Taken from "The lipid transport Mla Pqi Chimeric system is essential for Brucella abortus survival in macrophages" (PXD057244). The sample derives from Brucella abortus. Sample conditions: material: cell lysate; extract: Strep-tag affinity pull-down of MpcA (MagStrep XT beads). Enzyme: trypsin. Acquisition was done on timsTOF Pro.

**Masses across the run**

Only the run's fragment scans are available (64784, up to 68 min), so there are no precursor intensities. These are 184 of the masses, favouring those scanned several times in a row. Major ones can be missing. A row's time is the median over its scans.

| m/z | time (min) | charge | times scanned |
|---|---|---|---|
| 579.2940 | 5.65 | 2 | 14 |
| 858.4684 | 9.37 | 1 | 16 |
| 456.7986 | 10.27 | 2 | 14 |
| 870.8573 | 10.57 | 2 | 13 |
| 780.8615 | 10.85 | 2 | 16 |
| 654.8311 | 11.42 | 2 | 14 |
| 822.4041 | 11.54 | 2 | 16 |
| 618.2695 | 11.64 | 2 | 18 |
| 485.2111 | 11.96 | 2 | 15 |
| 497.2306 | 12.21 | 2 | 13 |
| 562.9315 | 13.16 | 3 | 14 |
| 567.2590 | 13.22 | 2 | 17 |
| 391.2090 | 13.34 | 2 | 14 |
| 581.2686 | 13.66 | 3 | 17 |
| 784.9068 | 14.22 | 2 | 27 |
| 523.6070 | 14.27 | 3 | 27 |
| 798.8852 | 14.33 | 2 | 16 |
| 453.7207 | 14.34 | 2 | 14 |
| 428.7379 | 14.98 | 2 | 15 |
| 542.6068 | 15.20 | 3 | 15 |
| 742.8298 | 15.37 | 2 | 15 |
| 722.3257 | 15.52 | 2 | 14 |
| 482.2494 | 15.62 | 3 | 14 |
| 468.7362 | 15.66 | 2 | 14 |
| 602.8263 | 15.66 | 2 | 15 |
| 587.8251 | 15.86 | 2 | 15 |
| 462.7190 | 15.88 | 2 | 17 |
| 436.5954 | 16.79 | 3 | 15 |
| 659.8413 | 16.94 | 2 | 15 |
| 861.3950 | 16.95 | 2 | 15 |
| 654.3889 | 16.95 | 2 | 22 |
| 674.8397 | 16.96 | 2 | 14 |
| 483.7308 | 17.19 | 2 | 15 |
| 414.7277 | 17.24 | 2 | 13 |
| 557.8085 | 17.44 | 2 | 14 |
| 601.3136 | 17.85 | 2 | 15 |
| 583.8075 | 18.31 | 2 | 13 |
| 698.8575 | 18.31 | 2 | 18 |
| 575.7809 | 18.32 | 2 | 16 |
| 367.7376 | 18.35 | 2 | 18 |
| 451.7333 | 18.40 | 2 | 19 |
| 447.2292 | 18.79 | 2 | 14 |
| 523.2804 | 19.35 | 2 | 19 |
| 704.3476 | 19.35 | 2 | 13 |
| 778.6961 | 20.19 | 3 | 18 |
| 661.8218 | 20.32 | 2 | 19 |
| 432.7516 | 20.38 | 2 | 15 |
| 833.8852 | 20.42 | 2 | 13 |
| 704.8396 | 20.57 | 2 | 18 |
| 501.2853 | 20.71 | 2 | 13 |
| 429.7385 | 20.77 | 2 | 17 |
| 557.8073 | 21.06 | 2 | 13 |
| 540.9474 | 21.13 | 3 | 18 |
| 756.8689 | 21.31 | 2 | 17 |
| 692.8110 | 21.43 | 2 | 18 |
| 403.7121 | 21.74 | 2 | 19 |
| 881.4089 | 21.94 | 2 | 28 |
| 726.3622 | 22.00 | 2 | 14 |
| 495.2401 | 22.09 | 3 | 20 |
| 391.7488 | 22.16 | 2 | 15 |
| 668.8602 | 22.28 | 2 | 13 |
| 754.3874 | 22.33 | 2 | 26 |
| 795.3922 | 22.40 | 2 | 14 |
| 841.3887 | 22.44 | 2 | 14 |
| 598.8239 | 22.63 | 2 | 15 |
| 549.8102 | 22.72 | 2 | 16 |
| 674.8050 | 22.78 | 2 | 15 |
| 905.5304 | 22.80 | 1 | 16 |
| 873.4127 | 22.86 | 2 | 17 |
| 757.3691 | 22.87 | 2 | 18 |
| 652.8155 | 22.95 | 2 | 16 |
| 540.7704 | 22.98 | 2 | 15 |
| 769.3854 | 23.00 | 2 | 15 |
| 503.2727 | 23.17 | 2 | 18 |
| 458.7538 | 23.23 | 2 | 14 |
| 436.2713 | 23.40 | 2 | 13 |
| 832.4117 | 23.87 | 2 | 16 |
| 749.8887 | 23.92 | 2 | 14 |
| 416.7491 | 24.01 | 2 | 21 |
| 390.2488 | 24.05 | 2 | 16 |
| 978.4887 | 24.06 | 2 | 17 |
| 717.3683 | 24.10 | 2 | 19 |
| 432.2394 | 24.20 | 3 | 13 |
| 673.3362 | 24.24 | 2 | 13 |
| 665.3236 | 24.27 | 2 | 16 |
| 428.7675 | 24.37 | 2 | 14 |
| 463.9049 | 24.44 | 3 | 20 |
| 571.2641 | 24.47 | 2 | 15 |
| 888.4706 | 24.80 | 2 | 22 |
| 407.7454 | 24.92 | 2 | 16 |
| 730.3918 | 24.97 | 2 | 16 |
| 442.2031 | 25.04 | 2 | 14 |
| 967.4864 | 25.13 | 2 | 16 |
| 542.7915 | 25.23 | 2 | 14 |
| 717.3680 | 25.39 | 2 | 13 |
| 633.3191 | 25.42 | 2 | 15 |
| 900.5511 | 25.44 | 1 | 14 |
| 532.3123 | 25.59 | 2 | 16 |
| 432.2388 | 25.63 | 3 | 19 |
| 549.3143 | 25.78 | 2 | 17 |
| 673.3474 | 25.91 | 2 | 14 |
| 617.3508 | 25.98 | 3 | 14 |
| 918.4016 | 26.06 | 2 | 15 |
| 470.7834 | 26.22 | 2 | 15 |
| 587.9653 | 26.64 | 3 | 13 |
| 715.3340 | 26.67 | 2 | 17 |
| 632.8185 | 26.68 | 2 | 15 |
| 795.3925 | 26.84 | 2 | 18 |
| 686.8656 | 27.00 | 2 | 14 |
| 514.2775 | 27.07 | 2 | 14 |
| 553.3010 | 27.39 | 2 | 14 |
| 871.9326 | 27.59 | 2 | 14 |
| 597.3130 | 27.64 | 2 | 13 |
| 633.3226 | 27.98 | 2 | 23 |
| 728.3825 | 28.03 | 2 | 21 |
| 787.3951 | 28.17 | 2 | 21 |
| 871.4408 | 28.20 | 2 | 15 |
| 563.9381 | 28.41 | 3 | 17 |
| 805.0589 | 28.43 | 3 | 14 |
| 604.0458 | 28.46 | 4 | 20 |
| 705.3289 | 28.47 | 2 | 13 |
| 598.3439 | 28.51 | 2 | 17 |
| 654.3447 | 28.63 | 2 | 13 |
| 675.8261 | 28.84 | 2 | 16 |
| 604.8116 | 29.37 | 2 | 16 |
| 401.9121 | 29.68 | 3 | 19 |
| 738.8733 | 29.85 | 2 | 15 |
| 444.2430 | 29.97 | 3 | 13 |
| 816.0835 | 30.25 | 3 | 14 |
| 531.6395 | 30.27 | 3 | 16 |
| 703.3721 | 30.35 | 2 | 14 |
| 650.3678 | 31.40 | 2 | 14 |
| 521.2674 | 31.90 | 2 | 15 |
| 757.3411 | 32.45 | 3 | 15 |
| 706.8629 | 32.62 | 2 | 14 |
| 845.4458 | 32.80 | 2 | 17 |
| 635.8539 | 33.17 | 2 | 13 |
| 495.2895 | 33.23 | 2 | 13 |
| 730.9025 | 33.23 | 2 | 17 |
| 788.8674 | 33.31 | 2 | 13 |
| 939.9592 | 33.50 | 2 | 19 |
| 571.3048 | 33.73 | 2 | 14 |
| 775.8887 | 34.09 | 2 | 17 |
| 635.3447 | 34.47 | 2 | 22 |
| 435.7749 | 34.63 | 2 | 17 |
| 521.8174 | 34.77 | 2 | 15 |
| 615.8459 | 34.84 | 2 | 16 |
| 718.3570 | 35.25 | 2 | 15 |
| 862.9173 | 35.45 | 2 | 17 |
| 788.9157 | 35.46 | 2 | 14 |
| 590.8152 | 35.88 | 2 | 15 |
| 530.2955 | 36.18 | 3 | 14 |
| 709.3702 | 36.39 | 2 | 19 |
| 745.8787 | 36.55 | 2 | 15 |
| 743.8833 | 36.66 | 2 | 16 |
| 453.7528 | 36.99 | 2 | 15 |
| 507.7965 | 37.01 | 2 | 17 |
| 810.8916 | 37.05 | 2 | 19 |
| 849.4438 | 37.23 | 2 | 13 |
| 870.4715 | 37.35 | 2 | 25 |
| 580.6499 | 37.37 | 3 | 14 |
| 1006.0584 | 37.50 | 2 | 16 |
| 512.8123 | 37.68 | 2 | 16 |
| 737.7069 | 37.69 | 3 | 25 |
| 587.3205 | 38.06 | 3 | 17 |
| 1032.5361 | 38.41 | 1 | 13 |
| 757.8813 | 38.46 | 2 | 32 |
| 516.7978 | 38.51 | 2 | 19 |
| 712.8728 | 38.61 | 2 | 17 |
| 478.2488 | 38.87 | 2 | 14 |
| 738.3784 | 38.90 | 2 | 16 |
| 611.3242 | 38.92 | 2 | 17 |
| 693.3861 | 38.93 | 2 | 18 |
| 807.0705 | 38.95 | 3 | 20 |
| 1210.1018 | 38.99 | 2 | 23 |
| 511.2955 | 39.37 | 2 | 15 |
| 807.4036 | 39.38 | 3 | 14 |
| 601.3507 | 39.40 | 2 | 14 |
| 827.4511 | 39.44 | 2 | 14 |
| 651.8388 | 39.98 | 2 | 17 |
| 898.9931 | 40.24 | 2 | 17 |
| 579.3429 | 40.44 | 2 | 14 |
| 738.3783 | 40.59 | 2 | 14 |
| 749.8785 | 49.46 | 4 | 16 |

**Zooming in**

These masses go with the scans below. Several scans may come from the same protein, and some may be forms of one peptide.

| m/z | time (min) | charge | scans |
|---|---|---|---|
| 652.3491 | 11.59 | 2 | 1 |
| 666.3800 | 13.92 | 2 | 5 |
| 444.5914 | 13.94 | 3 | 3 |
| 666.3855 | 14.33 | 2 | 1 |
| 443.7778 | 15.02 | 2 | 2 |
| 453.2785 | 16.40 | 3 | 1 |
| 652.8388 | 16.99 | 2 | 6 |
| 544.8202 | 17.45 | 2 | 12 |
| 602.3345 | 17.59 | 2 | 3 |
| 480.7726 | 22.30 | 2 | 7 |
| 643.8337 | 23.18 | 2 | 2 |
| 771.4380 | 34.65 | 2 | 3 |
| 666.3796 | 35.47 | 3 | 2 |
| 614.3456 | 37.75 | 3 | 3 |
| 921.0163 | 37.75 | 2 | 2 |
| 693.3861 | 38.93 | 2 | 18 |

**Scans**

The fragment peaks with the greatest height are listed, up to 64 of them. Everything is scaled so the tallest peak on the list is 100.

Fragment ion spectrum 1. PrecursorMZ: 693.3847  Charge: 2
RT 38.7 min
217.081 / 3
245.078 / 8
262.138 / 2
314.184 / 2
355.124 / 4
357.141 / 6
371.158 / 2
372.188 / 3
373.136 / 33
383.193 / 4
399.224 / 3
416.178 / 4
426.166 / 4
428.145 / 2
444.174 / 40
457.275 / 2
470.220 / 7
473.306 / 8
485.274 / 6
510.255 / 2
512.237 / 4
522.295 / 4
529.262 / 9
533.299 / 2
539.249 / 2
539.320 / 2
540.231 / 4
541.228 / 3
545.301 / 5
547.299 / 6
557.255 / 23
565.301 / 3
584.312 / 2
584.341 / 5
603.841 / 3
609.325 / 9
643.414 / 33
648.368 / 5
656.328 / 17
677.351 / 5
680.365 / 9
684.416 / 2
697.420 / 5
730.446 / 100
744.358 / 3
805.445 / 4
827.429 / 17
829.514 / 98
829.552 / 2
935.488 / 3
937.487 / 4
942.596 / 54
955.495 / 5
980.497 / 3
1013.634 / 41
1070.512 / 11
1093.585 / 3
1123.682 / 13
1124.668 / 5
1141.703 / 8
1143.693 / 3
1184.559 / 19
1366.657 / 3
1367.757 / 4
Potential peptides:
- DEQALVSGINIVK (0.99)
Labelled peaks: y(7) (730.45); y(8) (829.51); y(9) (942.60); y(10) (1013.63); b(4) (444.17); y(6) (643.41); b(3) (373.14); b(5) (557.26); b(6) (656.33); y(11)-H2O (1123.68); a(5) (529.26); y(11) (1141.70); b(2) (245.08); y(4) (473.31); y(11)-NH3 (1124.67); b(3)-H2O (355.12); b(4)-H2O (426.17); b(5)-NH3 (540.23); a(4) (416.18); SGIN internal (372.19); a(2) (217.08); b(5)-H2O (539.25)
Further peaks fit a co-eluting peptide: SLNNQFASFIDK, 2+, precursor 692.35. Ions: y(2) (262.14); y(4) (522.30); y(5) (609.33); y(6) (680.37); y(7) (827.43); y(8) (955.50)

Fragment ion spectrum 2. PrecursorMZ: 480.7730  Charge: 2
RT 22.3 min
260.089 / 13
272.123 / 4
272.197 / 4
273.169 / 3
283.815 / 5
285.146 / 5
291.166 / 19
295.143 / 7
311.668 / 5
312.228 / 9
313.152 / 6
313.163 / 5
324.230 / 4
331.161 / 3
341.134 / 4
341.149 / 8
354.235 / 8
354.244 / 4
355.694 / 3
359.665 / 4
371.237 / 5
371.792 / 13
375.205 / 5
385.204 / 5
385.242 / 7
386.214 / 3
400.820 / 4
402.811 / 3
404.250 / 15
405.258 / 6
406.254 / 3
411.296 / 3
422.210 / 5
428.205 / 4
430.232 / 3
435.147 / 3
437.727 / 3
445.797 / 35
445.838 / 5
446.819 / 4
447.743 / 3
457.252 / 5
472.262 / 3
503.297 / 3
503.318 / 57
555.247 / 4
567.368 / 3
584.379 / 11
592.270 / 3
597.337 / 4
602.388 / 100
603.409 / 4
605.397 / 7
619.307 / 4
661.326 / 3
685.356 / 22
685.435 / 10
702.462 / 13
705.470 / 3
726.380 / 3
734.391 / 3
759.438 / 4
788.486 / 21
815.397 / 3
Potential peptides:
- GDSVVVLSGK (0.99)
Labelled peaks: y(6) (602.39); y(5) (503.32); y(8) (788.49); y(3) (291.17); y(4) (404.25); b(3) (260.09); y(6)-H2O (584.38); VVL internal (312.23); b(4)-H2O (341.15); SVVV internal (385.24); prec-NH3^2 (472.26); VVVL internal (411.30)

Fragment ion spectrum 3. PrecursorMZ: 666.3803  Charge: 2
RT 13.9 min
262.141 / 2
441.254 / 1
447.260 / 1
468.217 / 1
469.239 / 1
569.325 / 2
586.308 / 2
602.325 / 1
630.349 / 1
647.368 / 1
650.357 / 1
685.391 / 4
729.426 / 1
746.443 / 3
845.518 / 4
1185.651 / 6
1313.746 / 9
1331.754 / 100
Potential peptides:
- KGDSVVVLSGKDK (0.99)
Labelled peaks: prec (1331.75); b(12) (1185.65); y(8) (845.52); b(7) (685.39); y(7) (746.44); b(6) (586.31); y(2) (262.14); y(7)-NH3 (729.43); y(6) (647.37); y(12)^2 (602.33); y(4) (447.26); y(6)-NH3 (630.35); b(5)-H2O (469.24)

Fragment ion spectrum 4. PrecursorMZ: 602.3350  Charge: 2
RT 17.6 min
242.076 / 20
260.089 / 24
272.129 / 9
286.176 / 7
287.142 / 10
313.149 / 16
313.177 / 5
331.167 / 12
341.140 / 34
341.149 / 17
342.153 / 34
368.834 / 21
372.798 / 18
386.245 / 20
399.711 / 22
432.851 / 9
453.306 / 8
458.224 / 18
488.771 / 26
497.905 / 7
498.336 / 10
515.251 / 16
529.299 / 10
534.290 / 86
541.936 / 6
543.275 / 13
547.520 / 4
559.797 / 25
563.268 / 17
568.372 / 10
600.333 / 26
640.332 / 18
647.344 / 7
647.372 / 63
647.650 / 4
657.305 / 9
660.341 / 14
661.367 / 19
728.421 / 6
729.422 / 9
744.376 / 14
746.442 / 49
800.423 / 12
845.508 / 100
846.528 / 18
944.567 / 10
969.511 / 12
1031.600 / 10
Compared with scan 3, the neutral mass is about 128.09 Da lighter. Recurring here: that scan's y(6), y(7) and y(8). Moved by the same mass: that scan's b(6) to 458.22 (b(5) here).
Potential peptides:
- GDSVVVLSGKDK (0.99)
Labelled peaks: y(8) (845.51); y(5) (534.29); y(6) (647.37); y(7) (746.44); b(3) (260.09); b(3)-H2O (242.08); b(5) (458.22); b(4)-H2O (341.15); y(9) (944.57); y(10) (1031.60); y(7)-NH3 (729.42); SVV internal (286.18); y(7)-H2O (728.42)

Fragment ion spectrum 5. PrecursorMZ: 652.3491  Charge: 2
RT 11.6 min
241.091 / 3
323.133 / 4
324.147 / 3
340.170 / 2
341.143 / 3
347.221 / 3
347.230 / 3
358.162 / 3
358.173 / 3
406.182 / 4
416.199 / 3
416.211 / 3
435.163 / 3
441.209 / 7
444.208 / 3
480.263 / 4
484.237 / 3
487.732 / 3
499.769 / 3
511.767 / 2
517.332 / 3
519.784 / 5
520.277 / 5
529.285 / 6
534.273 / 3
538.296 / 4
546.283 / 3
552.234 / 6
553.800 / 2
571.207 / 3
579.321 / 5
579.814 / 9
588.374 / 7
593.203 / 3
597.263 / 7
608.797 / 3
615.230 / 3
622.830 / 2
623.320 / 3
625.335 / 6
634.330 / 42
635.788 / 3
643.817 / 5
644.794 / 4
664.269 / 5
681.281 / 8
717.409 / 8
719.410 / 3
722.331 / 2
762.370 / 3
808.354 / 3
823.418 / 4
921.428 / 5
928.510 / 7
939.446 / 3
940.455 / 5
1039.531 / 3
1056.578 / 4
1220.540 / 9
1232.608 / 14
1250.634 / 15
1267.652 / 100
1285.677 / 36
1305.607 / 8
Potential peptides:
- QTQTQEAGIISK (0.90)
Labelled peaks: y(7) (717.41); y(9)-H2O (928.51); b(4)-H2O (441.21); y(6) (588.37); y(10)-NH3^2 (529.29); y(11)-H2O^2 (579.32); y(10)-H2O (1056.58); y(3) (347.23); b(9)-H2O (939.45); b(3) (358.17); b(3)-NH3 (341.14); y(5) (517.33)

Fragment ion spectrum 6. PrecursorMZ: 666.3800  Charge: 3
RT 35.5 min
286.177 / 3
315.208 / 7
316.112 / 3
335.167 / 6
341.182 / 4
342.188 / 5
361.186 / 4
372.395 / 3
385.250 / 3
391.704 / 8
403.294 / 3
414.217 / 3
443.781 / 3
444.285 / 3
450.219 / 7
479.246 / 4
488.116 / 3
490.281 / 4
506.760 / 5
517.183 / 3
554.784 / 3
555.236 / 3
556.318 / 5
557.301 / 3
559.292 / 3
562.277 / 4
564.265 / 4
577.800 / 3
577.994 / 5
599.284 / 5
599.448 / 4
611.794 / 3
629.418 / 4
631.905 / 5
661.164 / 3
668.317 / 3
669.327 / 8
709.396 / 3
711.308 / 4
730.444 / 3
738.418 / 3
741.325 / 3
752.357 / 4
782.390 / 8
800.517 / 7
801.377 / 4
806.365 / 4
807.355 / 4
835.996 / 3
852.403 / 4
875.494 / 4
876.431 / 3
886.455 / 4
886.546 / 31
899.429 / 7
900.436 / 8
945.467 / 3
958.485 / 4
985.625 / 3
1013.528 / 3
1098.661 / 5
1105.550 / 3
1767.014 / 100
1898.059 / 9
Potential peptides:
- VMPKDEQALVSGINIVKR (0.90)
Labelled peaks: y(16) (1767.01); y(8) (886.55); y(17) (1898.06); b(8) 13C (900.44); b(8) (899.43); b(8)^2 (450.22); y(5)^2 (315.21); b(9)^2 (506.76); PKD internal (341.18); y(16)-NH3^2 (875.49); y(5) (629.42); y(8)^2 13C (444.29); y(8)^2 (443.78); y(9) (985.63); y(3)-NH3 (385.25)

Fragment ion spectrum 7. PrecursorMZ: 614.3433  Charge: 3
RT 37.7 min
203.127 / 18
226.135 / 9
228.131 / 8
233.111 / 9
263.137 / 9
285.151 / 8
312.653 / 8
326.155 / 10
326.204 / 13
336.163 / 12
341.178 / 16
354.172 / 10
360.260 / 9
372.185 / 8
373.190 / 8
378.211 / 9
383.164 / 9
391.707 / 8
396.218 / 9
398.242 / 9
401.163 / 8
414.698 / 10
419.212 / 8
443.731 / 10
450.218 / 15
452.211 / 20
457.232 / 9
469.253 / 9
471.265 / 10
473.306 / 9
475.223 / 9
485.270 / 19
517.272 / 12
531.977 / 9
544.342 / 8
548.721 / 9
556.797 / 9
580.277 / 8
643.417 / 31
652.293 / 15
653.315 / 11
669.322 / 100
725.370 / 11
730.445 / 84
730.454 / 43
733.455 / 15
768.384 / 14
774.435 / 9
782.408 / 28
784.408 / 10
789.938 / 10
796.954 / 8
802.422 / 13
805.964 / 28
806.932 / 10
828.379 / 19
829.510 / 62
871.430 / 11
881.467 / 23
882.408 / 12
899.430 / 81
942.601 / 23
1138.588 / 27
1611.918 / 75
Relative to scan 6, this peptide measures about 156.11 Da lighter. The peaks in common include scan 6's b(8) and b(8)^2. Moved by the same mass: scan 6's y(5) to 473.31 (y(4) here), y(8) to 730.45 (y(7) here), y(9) to 829.51 (y(8) here).
Potential peptides:
- VMPKDEQALVSGINIVK (0.90)
Labelled peaks: PKDEQA internal (669.32); y(7) (730.45); b(8) (899.43); y(8) (829.51); y(6) (643.42); y(15)^2 (805.96); y(9) (942.60); b(7) (828.38); b(8)^2 (450.22); b(8)-NH3 (882.41); a(8) (871.43); b(7)^2 (414.70); GINI internal (398.24); y(4) (473.31); SGIN internal (372.19); y(15)-H2O^2 (796.95)

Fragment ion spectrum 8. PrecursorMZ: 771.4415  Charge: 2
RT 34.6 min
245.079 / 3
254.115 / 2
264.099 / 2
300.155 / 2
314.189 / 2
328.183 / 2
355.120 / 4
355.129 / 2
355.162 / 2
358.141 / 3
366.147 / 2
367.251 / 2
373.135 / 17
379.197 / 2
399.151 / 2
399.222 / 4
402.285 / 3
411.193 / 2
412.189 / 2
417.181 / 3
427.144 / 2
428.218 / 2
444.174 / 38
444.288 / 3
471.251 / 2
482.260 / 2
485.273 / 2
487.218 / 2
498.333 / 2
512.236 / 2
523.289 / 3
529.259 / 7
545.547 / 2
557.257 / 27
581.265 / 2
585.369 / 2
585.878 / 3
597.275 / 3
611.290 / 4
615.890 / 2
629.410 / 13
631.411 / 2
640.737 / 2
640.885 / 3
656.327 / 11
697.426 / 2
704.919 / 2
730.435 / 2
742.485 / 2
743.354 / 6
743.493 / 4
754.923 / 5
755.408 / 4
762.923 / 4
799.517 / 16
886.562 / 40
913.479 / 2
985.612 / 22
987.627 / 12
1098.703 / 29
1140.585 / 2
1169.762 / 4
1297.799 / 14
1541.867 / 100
Against scan 1, this peptide measures about 156.11 Da heavier. The peaks in common include that scan's b(2), b(3), b(4), b(5) and b(6). Shifted by that mass: scan 1's y(4) to 629.41 (y(5) here), y(6) to 799.52 (y(7) here), y(7) to 886.56 (y(8) here), y(8) to 985.61 (y(9) here), y(9) to 1098.70 (y(10) here).
Potential peptides:
- DEQALVSGINIVKR (0.99)
Labelled peaks: prec (1541.87); y(8) (886.56); b(4) (444.17); y(10) (1098.70); b(5) (557.26); y(9) (985.61); b(3) (373.14); y(7) (799.52); y(12) (1297.80); y(5) (629.41); b(6) (656.33); a(5) (529.26); b(7) (743.35); prec-NH3^2 (762.92); y(12)-NH3^2 (640.89); y(3) (402.29); b(2) (245.08); y(6) (742.49); b(3)-H2O (355.13); b(4)-NH3 (427.14); y(11)^2 (585.37); y(4)-NH3 (498.33); b(9) (913.48); b(11) (1140.59); y(13)-H2O^2 (704.92)

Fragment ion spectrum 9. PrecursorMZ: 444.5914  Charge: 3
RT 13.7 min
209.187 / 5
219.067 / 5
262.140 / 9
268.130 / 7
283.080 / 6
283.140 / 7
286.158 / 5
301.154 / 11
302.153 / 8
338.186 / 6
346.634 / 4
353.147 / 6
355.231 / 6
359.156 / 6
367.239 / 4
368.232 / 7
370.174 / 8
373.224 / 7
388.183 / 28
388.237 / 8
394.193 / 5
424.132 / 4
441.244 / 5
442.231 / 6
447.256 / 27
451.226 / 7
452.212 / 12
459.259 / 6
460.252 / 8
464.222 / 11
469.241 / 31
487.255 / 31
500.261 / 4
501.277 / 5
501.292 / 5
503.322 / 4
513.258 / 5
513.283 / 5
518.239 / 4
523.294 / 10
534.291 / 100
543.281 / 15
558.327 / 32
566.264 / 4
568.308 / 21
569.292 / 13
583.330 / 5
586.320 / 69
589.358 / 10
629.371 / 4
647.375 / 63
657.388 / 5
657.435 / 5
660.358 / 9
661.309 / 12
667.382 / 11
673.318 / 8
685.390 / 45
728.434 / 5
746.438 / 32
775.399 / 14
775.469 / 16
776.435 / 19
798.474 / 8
The same neutral mass as scan 3, in a different charge state and at about the same time. Shared peaks include scan 3's b(6), b(7), y(2), y(4), y(6) and y(7).
Potential peptides:
- KGDSVVVLSGKDK (0.99)
Labelled peaks: y(5) (534.29); b(6) (586.32); y(6) (647.38); b(7) (685.39); y(7) (746.44); a(6) (558.33); b(5) (487.26); b(5)-H2O (469.24); b(4) (388.18); y(4) (447.26); b(6)-H2O (568.31); b(6)-NH3 (569.29); b(7)-H2O (667.38); b(3) (301.15); y(2) (262.14); b(4)-H2O (370.17); b(8) (798.47); b(3)-H2O (283.14); GDSV internal (359.16); a(5) (459.26); y(7)-H2O (728.43); y(6)-H2O (629.37)

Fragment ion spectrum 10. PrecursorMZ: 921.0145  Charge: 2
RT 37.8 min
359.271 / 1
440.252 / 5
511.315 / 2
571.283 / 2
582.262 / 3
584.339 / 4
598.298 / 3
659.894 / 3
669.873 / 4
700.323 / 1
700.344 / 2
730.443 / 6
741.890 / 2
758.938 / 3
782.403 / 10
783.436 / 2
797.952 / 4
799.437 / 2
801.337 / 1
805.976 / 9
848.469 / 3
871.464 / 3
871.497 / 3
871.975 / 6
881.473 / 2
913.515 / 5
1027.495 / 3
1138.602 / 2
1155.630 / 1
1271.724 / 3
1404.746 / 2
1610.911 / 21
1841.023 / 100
Potential peptides:
- VMPKDEQALVSGINIVK (0.90)
Labelled peaks: prec (1841.02); y(15) (1610.91); y(7) (730.44); y(16)^2 (871.46); b(5) (571.28); b(14)^2 (741.89); y(3) (359.27); b(6) (700.32)

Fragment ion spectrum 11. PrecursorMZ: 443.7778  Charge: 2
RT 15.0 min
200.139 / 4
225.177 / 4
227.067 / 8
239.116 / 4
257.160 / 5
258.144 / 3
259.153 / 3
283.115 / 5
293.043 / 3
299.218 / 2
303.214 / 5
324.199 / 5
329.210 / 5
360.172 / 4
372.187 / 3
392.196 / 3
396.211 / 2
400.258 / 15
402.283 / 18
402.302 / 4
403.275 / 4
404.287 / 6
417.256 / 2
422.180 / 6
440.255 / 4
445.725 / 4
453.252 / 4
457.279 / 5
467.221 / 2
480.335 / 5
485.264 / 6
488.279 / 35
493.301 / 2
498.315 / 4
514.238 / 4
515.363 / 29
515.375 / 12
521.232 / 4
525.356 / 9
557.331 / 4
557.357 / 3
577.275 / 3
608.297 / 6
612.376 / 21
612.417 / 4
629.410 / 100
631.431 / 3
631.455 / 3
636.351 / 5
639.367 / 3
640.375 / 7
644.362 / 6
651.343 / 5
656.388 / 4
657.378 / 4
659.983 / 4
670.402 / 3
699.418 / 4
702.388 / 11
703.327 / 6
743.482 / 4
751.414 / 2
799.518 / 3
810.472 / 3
Relative to scan 8, the neutral mass is about 655.33 Da lighter. Shared peaks include scan 8's y(3), y(5) and y(7). Shifted by that mass: scan 8's b(9) to 258.14 (b(3) here), b(11) to 485.26 (b(5) here).
Potential peptides:
- SGINIVKR (0.95)
Labelled peaks: y(5) (629.41); y(4) (515.36); y(5)-NH3 (612.38); y(3) (402.28); y(7)^2 (400.26); b(5) (485.26); a(5) (457.28); y(2) (303.21); b(3) (258.14); y(7) (799.52); b(4) (372.19)

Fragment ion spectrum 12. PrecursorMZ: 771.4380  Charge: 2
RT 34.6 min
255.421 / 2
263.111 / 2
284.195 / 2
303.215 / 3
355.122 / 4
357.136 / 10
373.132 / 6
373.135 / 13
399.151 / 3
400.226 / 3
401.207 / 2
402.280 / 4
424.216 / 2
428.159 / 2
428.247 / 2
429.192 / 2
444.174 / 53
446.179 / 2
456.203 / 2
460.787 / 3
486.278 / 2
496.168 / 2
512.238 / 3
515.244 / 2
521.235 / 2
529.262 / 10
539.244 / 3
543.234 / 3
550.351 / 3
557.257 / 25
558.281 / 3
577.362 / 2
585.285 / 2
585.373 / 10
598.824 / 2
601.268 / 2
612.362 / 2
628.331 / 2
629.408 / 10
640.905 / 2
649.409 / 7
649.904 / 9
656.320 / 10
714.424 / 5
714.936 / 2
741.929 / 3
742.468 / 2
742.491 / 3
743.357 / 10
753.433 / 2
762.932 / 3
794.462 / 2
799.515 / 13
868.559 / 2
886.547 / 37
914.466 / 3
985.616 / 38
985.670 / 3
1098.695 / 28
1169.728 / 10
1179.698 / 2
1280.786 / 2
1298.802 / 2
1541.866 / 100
The same precursor as scan 8 and at about the same time. Shared peaks include that scan's y(3), y(5), y(6), y(7), y(8), y(9), y(10) and y(11)^2.
Potential peptides:
- DEQALVSGINIVKR (0.99)
Labelled peaks: prec (1541.87); b(4) (444.17); y(9) (985.62); y(8) (886.55); y(10) (1098.70); b(5) (557.26); y(7) (799.52); b(3) (373.14); y(11)^2 (585.37); y(11) (1169.73); b(6) (656.32); y(5) (629.41); a(5) (529.26); b(7) (743.36); y(12)^2 13C (649.90); y(12)^2 (649.41); y(3) (402.28); b(3)-H2O (355.12); y(6) (742.49); y(2) (303.22); prec-NH3^2 (762.93); b(5)-H2O (539.24); ALV internal (284.20); a(6) (628.33); y(12)-NH3 (1280.79)

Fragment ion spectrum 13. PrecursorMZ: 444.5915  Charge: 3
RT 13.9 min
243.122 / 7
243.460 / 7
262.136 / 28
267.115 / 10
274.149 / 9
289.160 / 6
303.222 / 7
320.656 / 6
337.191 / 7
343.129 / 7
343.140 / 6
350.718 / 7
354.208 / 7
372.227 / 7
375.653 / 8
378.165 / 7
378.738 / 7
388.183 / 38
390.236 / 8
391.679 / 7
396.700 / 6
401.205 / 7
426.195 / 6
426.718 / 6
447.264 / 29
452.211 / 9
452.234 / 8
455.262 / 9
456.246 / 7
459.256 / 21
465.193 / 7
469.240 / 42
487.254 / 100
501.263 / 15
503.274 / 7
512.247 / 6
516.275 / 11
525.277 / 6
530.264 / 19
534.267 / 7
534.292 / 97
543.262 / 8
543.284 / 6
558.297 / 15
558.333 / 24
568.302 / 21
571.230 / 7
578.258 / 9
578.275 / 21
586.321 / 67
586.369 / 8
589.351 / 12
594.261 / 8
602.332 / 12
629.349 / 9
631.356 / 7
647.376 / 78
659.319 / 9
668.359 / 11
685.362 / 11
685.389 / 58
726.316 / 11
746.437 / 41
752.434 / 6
The same precursor as scan 9 and at about the same time. Recurring here: that scan's b(5), b(6), b(7), y(2), y(4), y(5), y(6) and y(7).
Potential peptides:
- KGDSVVVLSGKDK (0.99)
Labelled peaks: b(5) (487.25); y(5) (534.29); y(6) (647.38); b(6) (586.32); b(7) (685.39); b(5)-H2O (469.24); y(7) (746.44); b(4) (388.18); y(4) (447.26); y(2) (262.14); a(5) (459.26); b(6)-H2O (568.30); y(12)^2 (602.33); y(5)-H2O (516.28); b(7)-NH3 (668.36); y(6)-H2O (629.35); y(3) (390.24); DSVV internal (401.21); y(3)-H2O (372.23)

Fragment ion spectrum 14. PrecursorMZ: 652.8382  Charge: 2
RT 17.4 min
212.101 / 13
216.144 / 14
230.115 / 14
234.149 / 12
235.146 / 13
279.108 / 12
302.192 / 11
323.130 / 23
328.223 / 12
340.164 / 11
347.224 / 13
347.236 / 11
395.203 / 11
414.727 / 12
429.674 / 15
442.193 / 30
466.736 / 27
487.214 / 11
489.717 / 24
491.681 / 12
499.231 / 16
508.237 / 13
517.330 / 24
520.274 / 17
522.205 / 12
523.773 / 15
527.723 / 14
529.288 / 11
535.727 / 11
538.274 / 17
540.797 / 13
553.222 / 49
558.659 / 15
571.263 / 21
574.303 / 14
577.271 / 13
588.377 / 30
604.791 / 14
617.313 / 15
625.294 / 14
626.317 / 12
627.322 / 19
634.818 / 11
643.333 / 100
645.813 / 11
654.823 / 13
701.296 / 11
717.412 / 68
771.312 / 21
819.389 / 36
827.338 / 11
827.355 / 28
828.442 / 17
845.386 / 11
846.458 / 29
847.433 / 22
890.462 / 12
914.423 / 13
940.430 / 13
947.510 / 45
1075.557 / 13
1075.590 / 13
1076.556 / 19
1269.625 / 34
Compared with scan 5, this peptide measures about 0.98 Da heavier. The peaks in common include that scan's y(3), y(5), y(6) and y(7).
Potential peptides:
- QTQTQ(deam)EAGIISK (0.99)
Labelled peaks: y(7) (717.41); y(9) (947.51); b(4)-NH3 (442.19); y(6) (588.38); y(8) (846.46); b(8)-H2O (827.36); y(5) (517.33); b(7)-NH3 (771.31); y(8)-H2O (828.44); b(2) (230.12); y(3) (347.22); y(10) (1075.56); b(9)-H2O (940.43); b(2)-H2O (212.10); y(8)-H2O^2 (414.73); y(2) (234.15); y(10)-H2O^2 (529.29); b(3)-H2O (340.16)

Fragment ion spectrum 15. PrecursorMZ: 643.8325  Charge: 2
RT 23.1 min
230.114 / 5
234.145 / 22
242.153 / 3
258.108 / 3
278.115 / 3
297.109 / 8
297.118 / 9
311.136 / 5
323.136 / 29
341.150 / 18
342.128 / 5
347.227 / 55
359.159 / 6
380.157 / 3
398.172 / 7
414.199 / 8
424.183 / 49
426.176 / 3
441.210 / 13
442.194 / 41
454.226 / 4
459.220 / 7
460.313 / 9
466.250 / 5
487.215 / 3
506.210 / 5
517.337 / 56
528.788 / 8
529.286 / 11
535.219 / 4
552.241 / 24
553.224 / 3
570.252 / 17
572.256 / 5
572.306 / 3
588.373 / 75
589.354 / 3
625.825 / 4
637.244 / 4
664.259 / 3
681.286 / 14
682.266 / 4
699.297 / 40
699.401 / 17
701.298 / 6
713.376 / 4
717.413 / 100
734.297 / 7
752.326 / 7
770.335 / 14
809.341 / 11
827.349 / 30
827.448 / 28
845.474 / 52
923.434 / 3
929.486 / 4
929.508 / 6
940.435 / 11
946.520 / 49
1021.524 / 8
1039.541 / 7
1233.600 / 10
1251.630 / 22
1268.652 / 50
Relative to scan 5, the neutral mass is about 17.03 Da lighter. Recurring here: that scan's y(3), y(5), y(6) and y(7).
Potential peptides:
- (pyro)-QTQTQEAGIISK (0.99)
Labelled peaks: y(7) (717.41); y(6) (588.37); y(5) (517.34); y(3) (347.23); y(8) (845.47); b(4)-H2O (424.18); y(9) (946.52); b(4) (442.19); b(6) (699.30); b(8) (827.35); b(3)-H2O (323.14); b(5)-H2O (552.24); y(2) (234.15); b(3) (341.15); y(7)-H2O (699.40); b(5) (570.25); b(6)-H2O (681.29); b(7) (770.34); b(9) (940.44); y(10)-NH3^2 (529.29); b(8)-H2O (809.34); y(4) (460.31); a(4) (414.20); y(10)-H2O^2 (528.79); b(7)-H2O (752.33); TQTQ internal (459.22); TQE internal (359.16); TQ internal (230.11); b(6)-NH3 (682.27); y(9)-NH3 (929.49); QE internal (258.11); QTQE internal (487.22); b(5)-NH3 (553.22)

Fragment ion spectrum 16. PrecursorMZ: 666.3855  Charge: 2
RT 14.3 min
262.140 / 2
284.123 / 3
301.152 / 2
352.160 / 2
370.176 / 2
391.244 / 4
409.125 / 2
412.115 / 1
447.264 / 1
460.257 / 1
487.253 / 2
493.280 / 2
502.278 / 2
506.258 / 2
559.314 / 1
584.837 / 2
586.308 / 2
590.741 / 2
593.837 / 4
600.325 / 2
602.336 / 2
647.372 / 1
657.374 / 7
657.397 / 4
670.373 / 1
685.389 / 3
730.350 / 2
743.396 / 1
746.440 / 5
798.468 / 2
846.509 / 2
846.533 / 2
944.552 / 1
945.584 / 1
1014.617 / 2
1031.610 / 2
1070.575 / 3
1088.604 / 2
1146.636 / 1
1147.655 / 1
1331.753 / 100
The same neutral mass as scan 13, at another charge and at about the same time. The peaks in common include that scan's b(5), b(7), y(2), y(4), y(6), y(7) and y(12)^2.
Potential peptides:
- KGDSVVVLSGKDK (0.90)
Labelled peaks: prec (1331.75); prec-H2O^2 (657.37); y(7) (746.44); a(7) (657.40); b(3)-NH3 (284.12); b(7) (685.39); y(2) (262.14); y(12)^2 (602.34); b(4)-H2O (370.18); b(8) (798.47); y(10) (1031.61); b(3) (301.15); b(5) (487.25); y(4) (447.26); y(11) (1146.64); y(6) (647.37)

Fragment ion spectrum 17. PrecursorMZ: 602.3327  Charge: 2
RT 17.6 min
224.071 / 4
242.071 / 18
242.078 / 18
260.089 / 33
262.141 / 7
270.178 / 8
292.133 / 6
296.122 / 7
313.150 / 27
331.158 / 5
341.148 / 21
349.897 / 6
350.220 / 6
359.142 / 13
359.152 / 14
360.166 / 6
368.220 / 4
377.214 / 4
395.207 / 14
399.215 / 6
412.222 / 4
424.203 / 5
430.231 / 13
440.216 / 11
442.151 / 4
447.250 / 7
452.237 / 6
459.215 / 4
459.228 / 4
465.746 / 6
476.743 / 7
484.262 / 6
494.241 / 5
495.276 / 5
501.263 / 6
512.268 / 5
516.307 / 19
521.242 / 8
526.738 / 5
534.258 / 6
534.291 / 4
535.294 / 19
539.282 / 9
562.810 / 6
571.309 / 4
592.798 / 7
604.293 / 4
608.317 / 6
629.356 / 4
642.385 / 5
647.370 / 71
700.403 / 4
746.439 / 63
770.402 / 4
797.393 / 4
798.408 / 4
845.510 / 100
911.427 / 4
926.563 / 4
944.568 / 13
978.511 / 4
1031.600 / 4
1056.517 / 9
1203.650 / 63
Same precursor as scan 4 and at about the same time. Recurring here: scan 4's b(3), y(5), y(6), y(7), y(8), y(9) and y(10).
Potential peptides:
- GDSVVVLSGKDK (0.99)
Labelled peaks: y(8) (845.51); y(6) (647.37); prec (1203.65); y(7) (746.44); b(3) (260.09); b(4)-H2O (341.15); y(10)^2 (516.31); b(3)-H2O (242.08); b(4) (359.15); y(9) (944.57); y(4)-NH3 (430.23); b(5)-H2O (440.22); b(6)-H2O (539.28); y(2) (262.14); y(4) (447.25); a(4) (331.16); y(6)-H2O (629.36); y(5) (534.29); y(9)-H2O (926.56); y(10) (1031.60)

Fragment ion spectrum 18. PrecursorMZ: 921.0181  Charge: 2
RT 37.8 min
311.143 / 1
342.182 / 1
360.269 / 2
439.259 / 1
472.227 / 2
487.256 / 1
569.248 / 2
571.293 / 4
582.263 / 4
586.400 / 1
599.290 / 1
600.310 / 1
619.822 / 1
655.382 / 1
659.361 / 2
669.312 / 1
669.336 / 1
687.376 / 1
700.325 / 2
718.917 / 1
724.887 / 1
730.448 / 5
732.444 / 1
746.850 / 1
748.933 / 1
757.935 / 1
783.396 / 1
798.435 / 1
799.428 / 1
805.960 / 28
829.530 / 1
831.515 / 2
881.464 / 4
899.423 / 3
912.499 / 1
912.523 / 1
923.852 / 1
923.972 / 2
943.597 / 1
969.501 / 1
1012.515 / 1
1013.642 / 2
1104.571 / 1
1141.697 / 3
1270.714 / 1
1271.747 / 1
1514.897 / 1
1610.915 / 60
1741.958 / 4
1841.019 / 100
Same precursor as scan 10 and at about the same time. The peaks in common include scan 10's b(5), b(6), y(7) and y(15).
Potential peptides:
- VMPKDEQALVSGINIVK (0.99)
Labelled peaks: prec (1841.02); y(15) (1610.92); y(15)^2 (805.96); y(7) (730.45); b(5) (571.29); y(16) (1741.96); b(8) (899.42); y(11) (1141.70); MPKD internal (472.23); y(10) (1013.64); b(6) (700.33); y(8) (829.53); prec-NH3^2 (912.50); b(15)^2 (798.44); y(5) (586.40); b(9) (1012.52); y(14)-NH3^2 (748.93)

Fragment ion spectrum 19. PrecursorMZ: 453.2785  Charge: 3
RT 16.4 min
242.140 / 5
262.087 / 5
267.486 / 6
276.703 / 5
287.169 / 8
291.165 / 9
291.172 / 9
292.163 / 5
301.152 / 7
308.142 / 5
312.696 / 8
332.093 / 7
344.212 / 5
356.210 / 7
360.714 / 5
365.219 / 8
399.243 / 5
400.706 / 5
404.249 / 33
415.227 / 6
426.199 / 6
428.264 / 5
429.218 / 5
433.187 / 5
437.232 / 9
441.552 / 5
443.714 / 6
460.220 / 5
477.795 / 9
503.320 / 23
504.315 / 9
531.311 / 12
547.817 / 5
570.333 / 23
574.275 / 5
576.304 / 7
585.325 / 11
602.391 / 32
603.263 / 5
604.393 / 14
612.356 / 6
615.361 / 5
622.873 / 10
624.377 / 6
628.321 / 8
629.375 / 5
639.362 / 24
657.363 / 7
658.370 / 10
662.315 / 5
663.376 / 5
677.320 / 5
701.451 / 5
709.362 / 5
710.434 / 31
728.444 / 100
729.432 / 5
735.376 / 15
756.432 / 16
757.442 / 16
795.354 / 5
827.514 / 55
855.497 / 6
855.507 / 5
Compared with scan 2, the neutral mass is about 397.28 Da heavier. Shared peaks include scan 2's y(3), y(4), y(5) and y(6). Shifted by that mass: scan 2's b(3) to 657.36 (b(6) here).
Potential peptides:
- IRKGDSVVVLSGK (0.99)
Labelled peaks: a(7) (728.44); a(8) (827.51); y(4) (404.25); y(6) (602.39); b(6)-H2O (639.36); b(5) (570.33); y(5) (503.32); b(7) (756.43); y(12)^2 (622.87); y(3) (291.17); b(9)^2 (477.80); KGD internal (301.15); b(6) (657.36); b(8)^2 (428.26); a(6) (629.38); y(7) (701.45); b(8) (855.51)

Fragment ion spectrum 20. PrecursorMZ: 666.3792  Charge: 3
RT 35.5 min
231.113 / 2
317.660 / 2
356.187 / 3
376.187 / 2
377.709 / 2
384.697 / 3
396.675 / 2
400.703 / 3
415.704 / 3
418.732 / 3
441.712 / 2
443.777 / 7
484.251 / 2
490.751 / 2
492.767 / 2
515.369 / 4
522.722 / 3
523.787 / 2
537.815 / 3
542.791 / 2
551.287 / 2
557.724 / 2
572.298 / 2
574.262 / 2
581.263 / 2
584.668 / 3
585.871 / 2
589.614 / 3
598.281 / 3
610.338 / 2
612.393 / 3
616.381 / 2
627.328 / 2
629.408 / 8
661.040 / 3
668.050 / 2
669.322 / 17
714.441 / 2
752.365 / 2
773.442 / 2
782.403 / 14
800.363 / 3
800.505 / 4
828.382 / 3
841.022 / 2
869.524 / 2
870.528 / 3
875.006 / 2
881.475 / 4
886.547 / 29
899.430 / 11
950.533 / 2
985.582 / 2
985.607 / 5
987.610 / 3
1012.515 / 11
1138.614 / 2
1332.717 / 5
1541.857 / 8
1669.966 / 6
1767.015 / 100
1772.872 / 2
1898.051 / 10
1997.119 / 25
Same precursor as scan 6 and at about the same time. The peaks in common include that scan's b(8), y(5), y(8), y(8)^2, y(9), y(16) and y(17).
Potential peptides:
- VMPKDEQALVSGINIVKR (0.99)
Labelled peaks: y(16) (1767.02); y(8) (886.55); prec (1997.12); PKDEQA internal (669.32); b(8) (899.43); b(9) (1012.52); y(17) (1898.05); y(14) (1541.86); y(5) (629.41); y(8)^2 (443.78); y(15) (1669.97); y(9) (985.61); y(4) (515.37); b(7) (828.38); PKDEQ internal (598.28); b(2) (231.11); b(8)-NH3^2 (441.71); y(8)-NH3 (869.52); y(16)-H2O^2 (875.01)

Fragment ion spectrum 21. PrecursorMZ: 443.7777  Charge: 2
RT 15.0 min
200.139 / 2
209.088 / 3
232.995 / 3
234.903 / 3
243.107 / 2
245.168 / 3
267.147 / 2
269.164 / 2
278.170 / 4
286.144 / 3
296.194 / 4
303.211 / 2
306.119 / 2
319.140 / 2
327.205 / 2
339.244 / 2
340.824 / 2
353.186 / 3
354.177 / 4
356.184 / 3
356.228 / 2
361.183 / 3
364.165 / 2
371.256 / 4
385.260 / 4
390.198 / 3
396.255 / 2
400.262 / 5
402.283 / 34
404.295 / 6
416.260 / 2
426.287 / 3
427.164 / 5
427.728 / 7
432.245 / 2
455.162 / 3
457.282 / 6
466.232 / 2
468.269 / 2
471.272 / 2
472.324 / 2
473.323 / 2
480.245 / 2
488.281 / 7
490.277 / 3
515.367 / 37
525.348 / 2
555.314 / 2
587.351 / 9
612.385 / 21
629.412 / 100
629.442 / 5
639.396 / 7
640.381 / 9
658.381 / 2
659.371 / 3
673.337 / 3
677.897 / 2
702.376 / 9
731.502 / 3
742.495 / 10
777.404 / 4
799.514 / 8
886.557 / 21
Same precursor as scan 11 and at about the same time. The peaks in common include that scan's y(2), y(3), y(4), y(5), y(7) and y(7)^2.
Potential peptides:
- SGINIVKR (0.99)
Labelled peaks: y(5) (629.41); y(4) (515.37); y(3) (402.28); y(5)-NH3 (612.39); y(6) (742.50); y(7) (799.51); y(7)^2 (400.26); b(4)-H2O (354.18); y(3)-NH3 (385.26); y(2) (303.21); NIV internal (327.21)

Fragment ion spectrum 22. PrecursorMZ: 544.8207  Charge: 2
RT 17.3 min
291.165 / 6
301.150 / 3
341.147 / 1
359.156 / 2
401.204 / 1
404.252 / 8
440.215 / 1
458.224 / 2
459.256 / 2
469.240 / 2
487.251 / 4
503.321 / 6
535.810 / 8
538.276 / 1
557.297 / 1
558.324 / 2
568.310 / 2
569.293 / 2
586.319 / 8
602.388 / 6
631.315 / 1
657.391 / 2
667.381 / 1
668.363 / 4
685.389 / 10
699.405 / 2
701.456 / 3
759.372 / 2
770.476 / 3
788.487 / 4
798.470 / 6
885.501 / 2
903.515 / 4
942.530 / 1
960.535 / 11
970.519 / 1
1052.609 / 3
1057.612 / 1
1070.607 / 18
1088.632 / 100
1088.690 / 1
Against scan 2, the neutral mass is about 128.10 Da heavier. Shared peaks include that scan's y(3), y(4), y(5), y(6) and y(8).
Potential peptides:
- KGDSVVVLSGK (0.99)
Labelled peaks: prec (1088.63); y(10) (960.54); b(7) (685.39); b(6) (586.32); y(4) (404.25); prec-H2O^2 (535.81); y(6) (602.39); y(5) (503.32); y(3) (291.17); b(8) (798.47); y(9) (903.52); b(5) (487.25); y(8) (788.49); b(7)-NH3 (668.36); y(7) (701.46); y(8)-H2O (770.48); b(3) (301.15); a(5) (459.26); a(7) (657.39); GDSV internal (359.16); b(6)-H2O (568.31); a(6) (558.32); b(5)-H2O (469.24); b(9) (885.50); b(6)-NH3 (569.29); b(10) (942.53); b(7)-H2O (667.38); DSVV internal (401.20)

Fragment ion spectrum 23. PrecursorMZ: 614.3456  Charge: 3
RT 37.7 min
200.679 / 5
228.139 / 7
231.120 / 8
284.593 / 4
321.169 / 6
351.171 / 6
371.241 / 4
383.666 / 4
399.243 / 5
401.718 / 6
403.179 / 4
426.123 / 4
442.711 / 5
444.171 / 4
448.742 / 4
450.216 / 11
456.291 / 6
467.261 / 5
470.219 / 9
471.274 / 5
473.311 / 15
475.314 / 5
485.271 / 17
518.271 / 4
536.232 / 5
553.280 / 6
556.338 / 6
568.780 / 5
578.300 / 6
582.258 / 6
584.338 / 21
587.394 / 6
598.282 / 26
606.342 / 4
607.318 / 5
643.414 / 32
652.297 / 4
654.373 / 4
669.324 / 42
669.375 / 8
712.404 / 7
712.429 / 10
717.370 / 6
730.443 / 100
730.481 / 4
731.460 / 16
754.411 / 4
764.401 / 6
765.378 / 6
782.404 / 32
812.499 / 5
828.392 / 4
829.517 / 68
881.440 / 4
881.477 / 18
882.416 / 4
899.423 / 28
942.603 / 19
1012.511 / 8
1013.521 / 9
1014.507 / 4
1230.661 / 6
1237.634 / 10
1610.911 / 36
The same neutral mass as scan 18, in a different charge state and at about the same time. Shared peaks include that scan's b(8), b(9), y(7), y(8) and y(15).
Potential peptides:
- VMPKDEQALVSGINIVK (0.90)
Labelled peaks: y(7) (730.44); y(8) (829.52); PKDEQA internal (669.32); y(15) (1610.91); y(6) (643.41); b(8) (899.42); PKDEQ internal (598.28); y(9) (942.60); y(4) (473.31); b(8)^2 (450.22); b(12)-H2O (1237.63); y(7)-H2O (712.43); b(9) 13C (1013.52); b(9) (1012.51); b(2) (231.12); b(5)-H2O (553.28); y(8)-NH3 (812.50); b(7) (828.39); b(8)-NH3 (882.42); DEQA internal (444.17)

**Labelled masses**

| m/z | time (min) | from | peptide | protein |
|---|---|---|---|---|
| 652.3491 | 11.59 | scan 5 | QTQTQEAGIISK | rplX |
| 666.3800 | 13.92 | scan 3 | KGDSVVVLSGKDK | rplX |
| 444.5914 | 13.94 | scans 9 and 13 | KGDSVVVLSGKDK | rplX |
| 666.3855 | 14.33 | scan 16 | KGDSVVVLSGKDK | rplX |
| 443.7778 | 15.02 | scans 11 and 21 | SGINIVKR | rplX |
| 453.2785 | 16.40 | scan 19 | IRKGDSVVVLSGK | rplX |
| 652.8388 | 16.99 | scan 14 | QTQTQ(deam)EAGIISK | rplX |
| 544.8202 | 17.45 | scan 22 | KGDSVVVLSGK | rplX |
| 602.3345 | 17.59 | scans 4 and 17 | GDSVVVLSGKDK | rplX |
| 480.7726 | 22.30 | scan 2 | GDSVVVLSGK | rplX |
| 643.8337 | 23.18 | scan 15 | (pyro)-QTQTQEAGIISK | rplX |
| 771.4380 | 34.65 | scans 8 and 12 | DEQALVSGINIVKR | rplX |
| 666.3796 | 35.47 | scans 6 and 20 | VMPKDEQALVSGINIVKR | rplX |
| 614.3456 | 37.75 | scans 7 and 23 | VMPKDEQALVSGINIVK | rplX |
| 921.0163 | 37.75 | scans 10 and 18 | VMPKDEQALVSGINIVK | rplX |
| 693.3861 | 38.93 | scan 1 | DEQALVSGINIVK | rplX |

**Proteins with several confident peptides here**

- Scans 1, 2, 3, 4, 5, 6, 7, 8, 9, 10, 11, 12, 13, 14, 15, 16, 17, 18, 19, 20, 21, 22 and 23: 11 peptides of Large ribosomal subunit protein uL24 (rplX, Q57CR9). These scans cover residues 4-18, 27-44 and 48-59 of its 103 residues.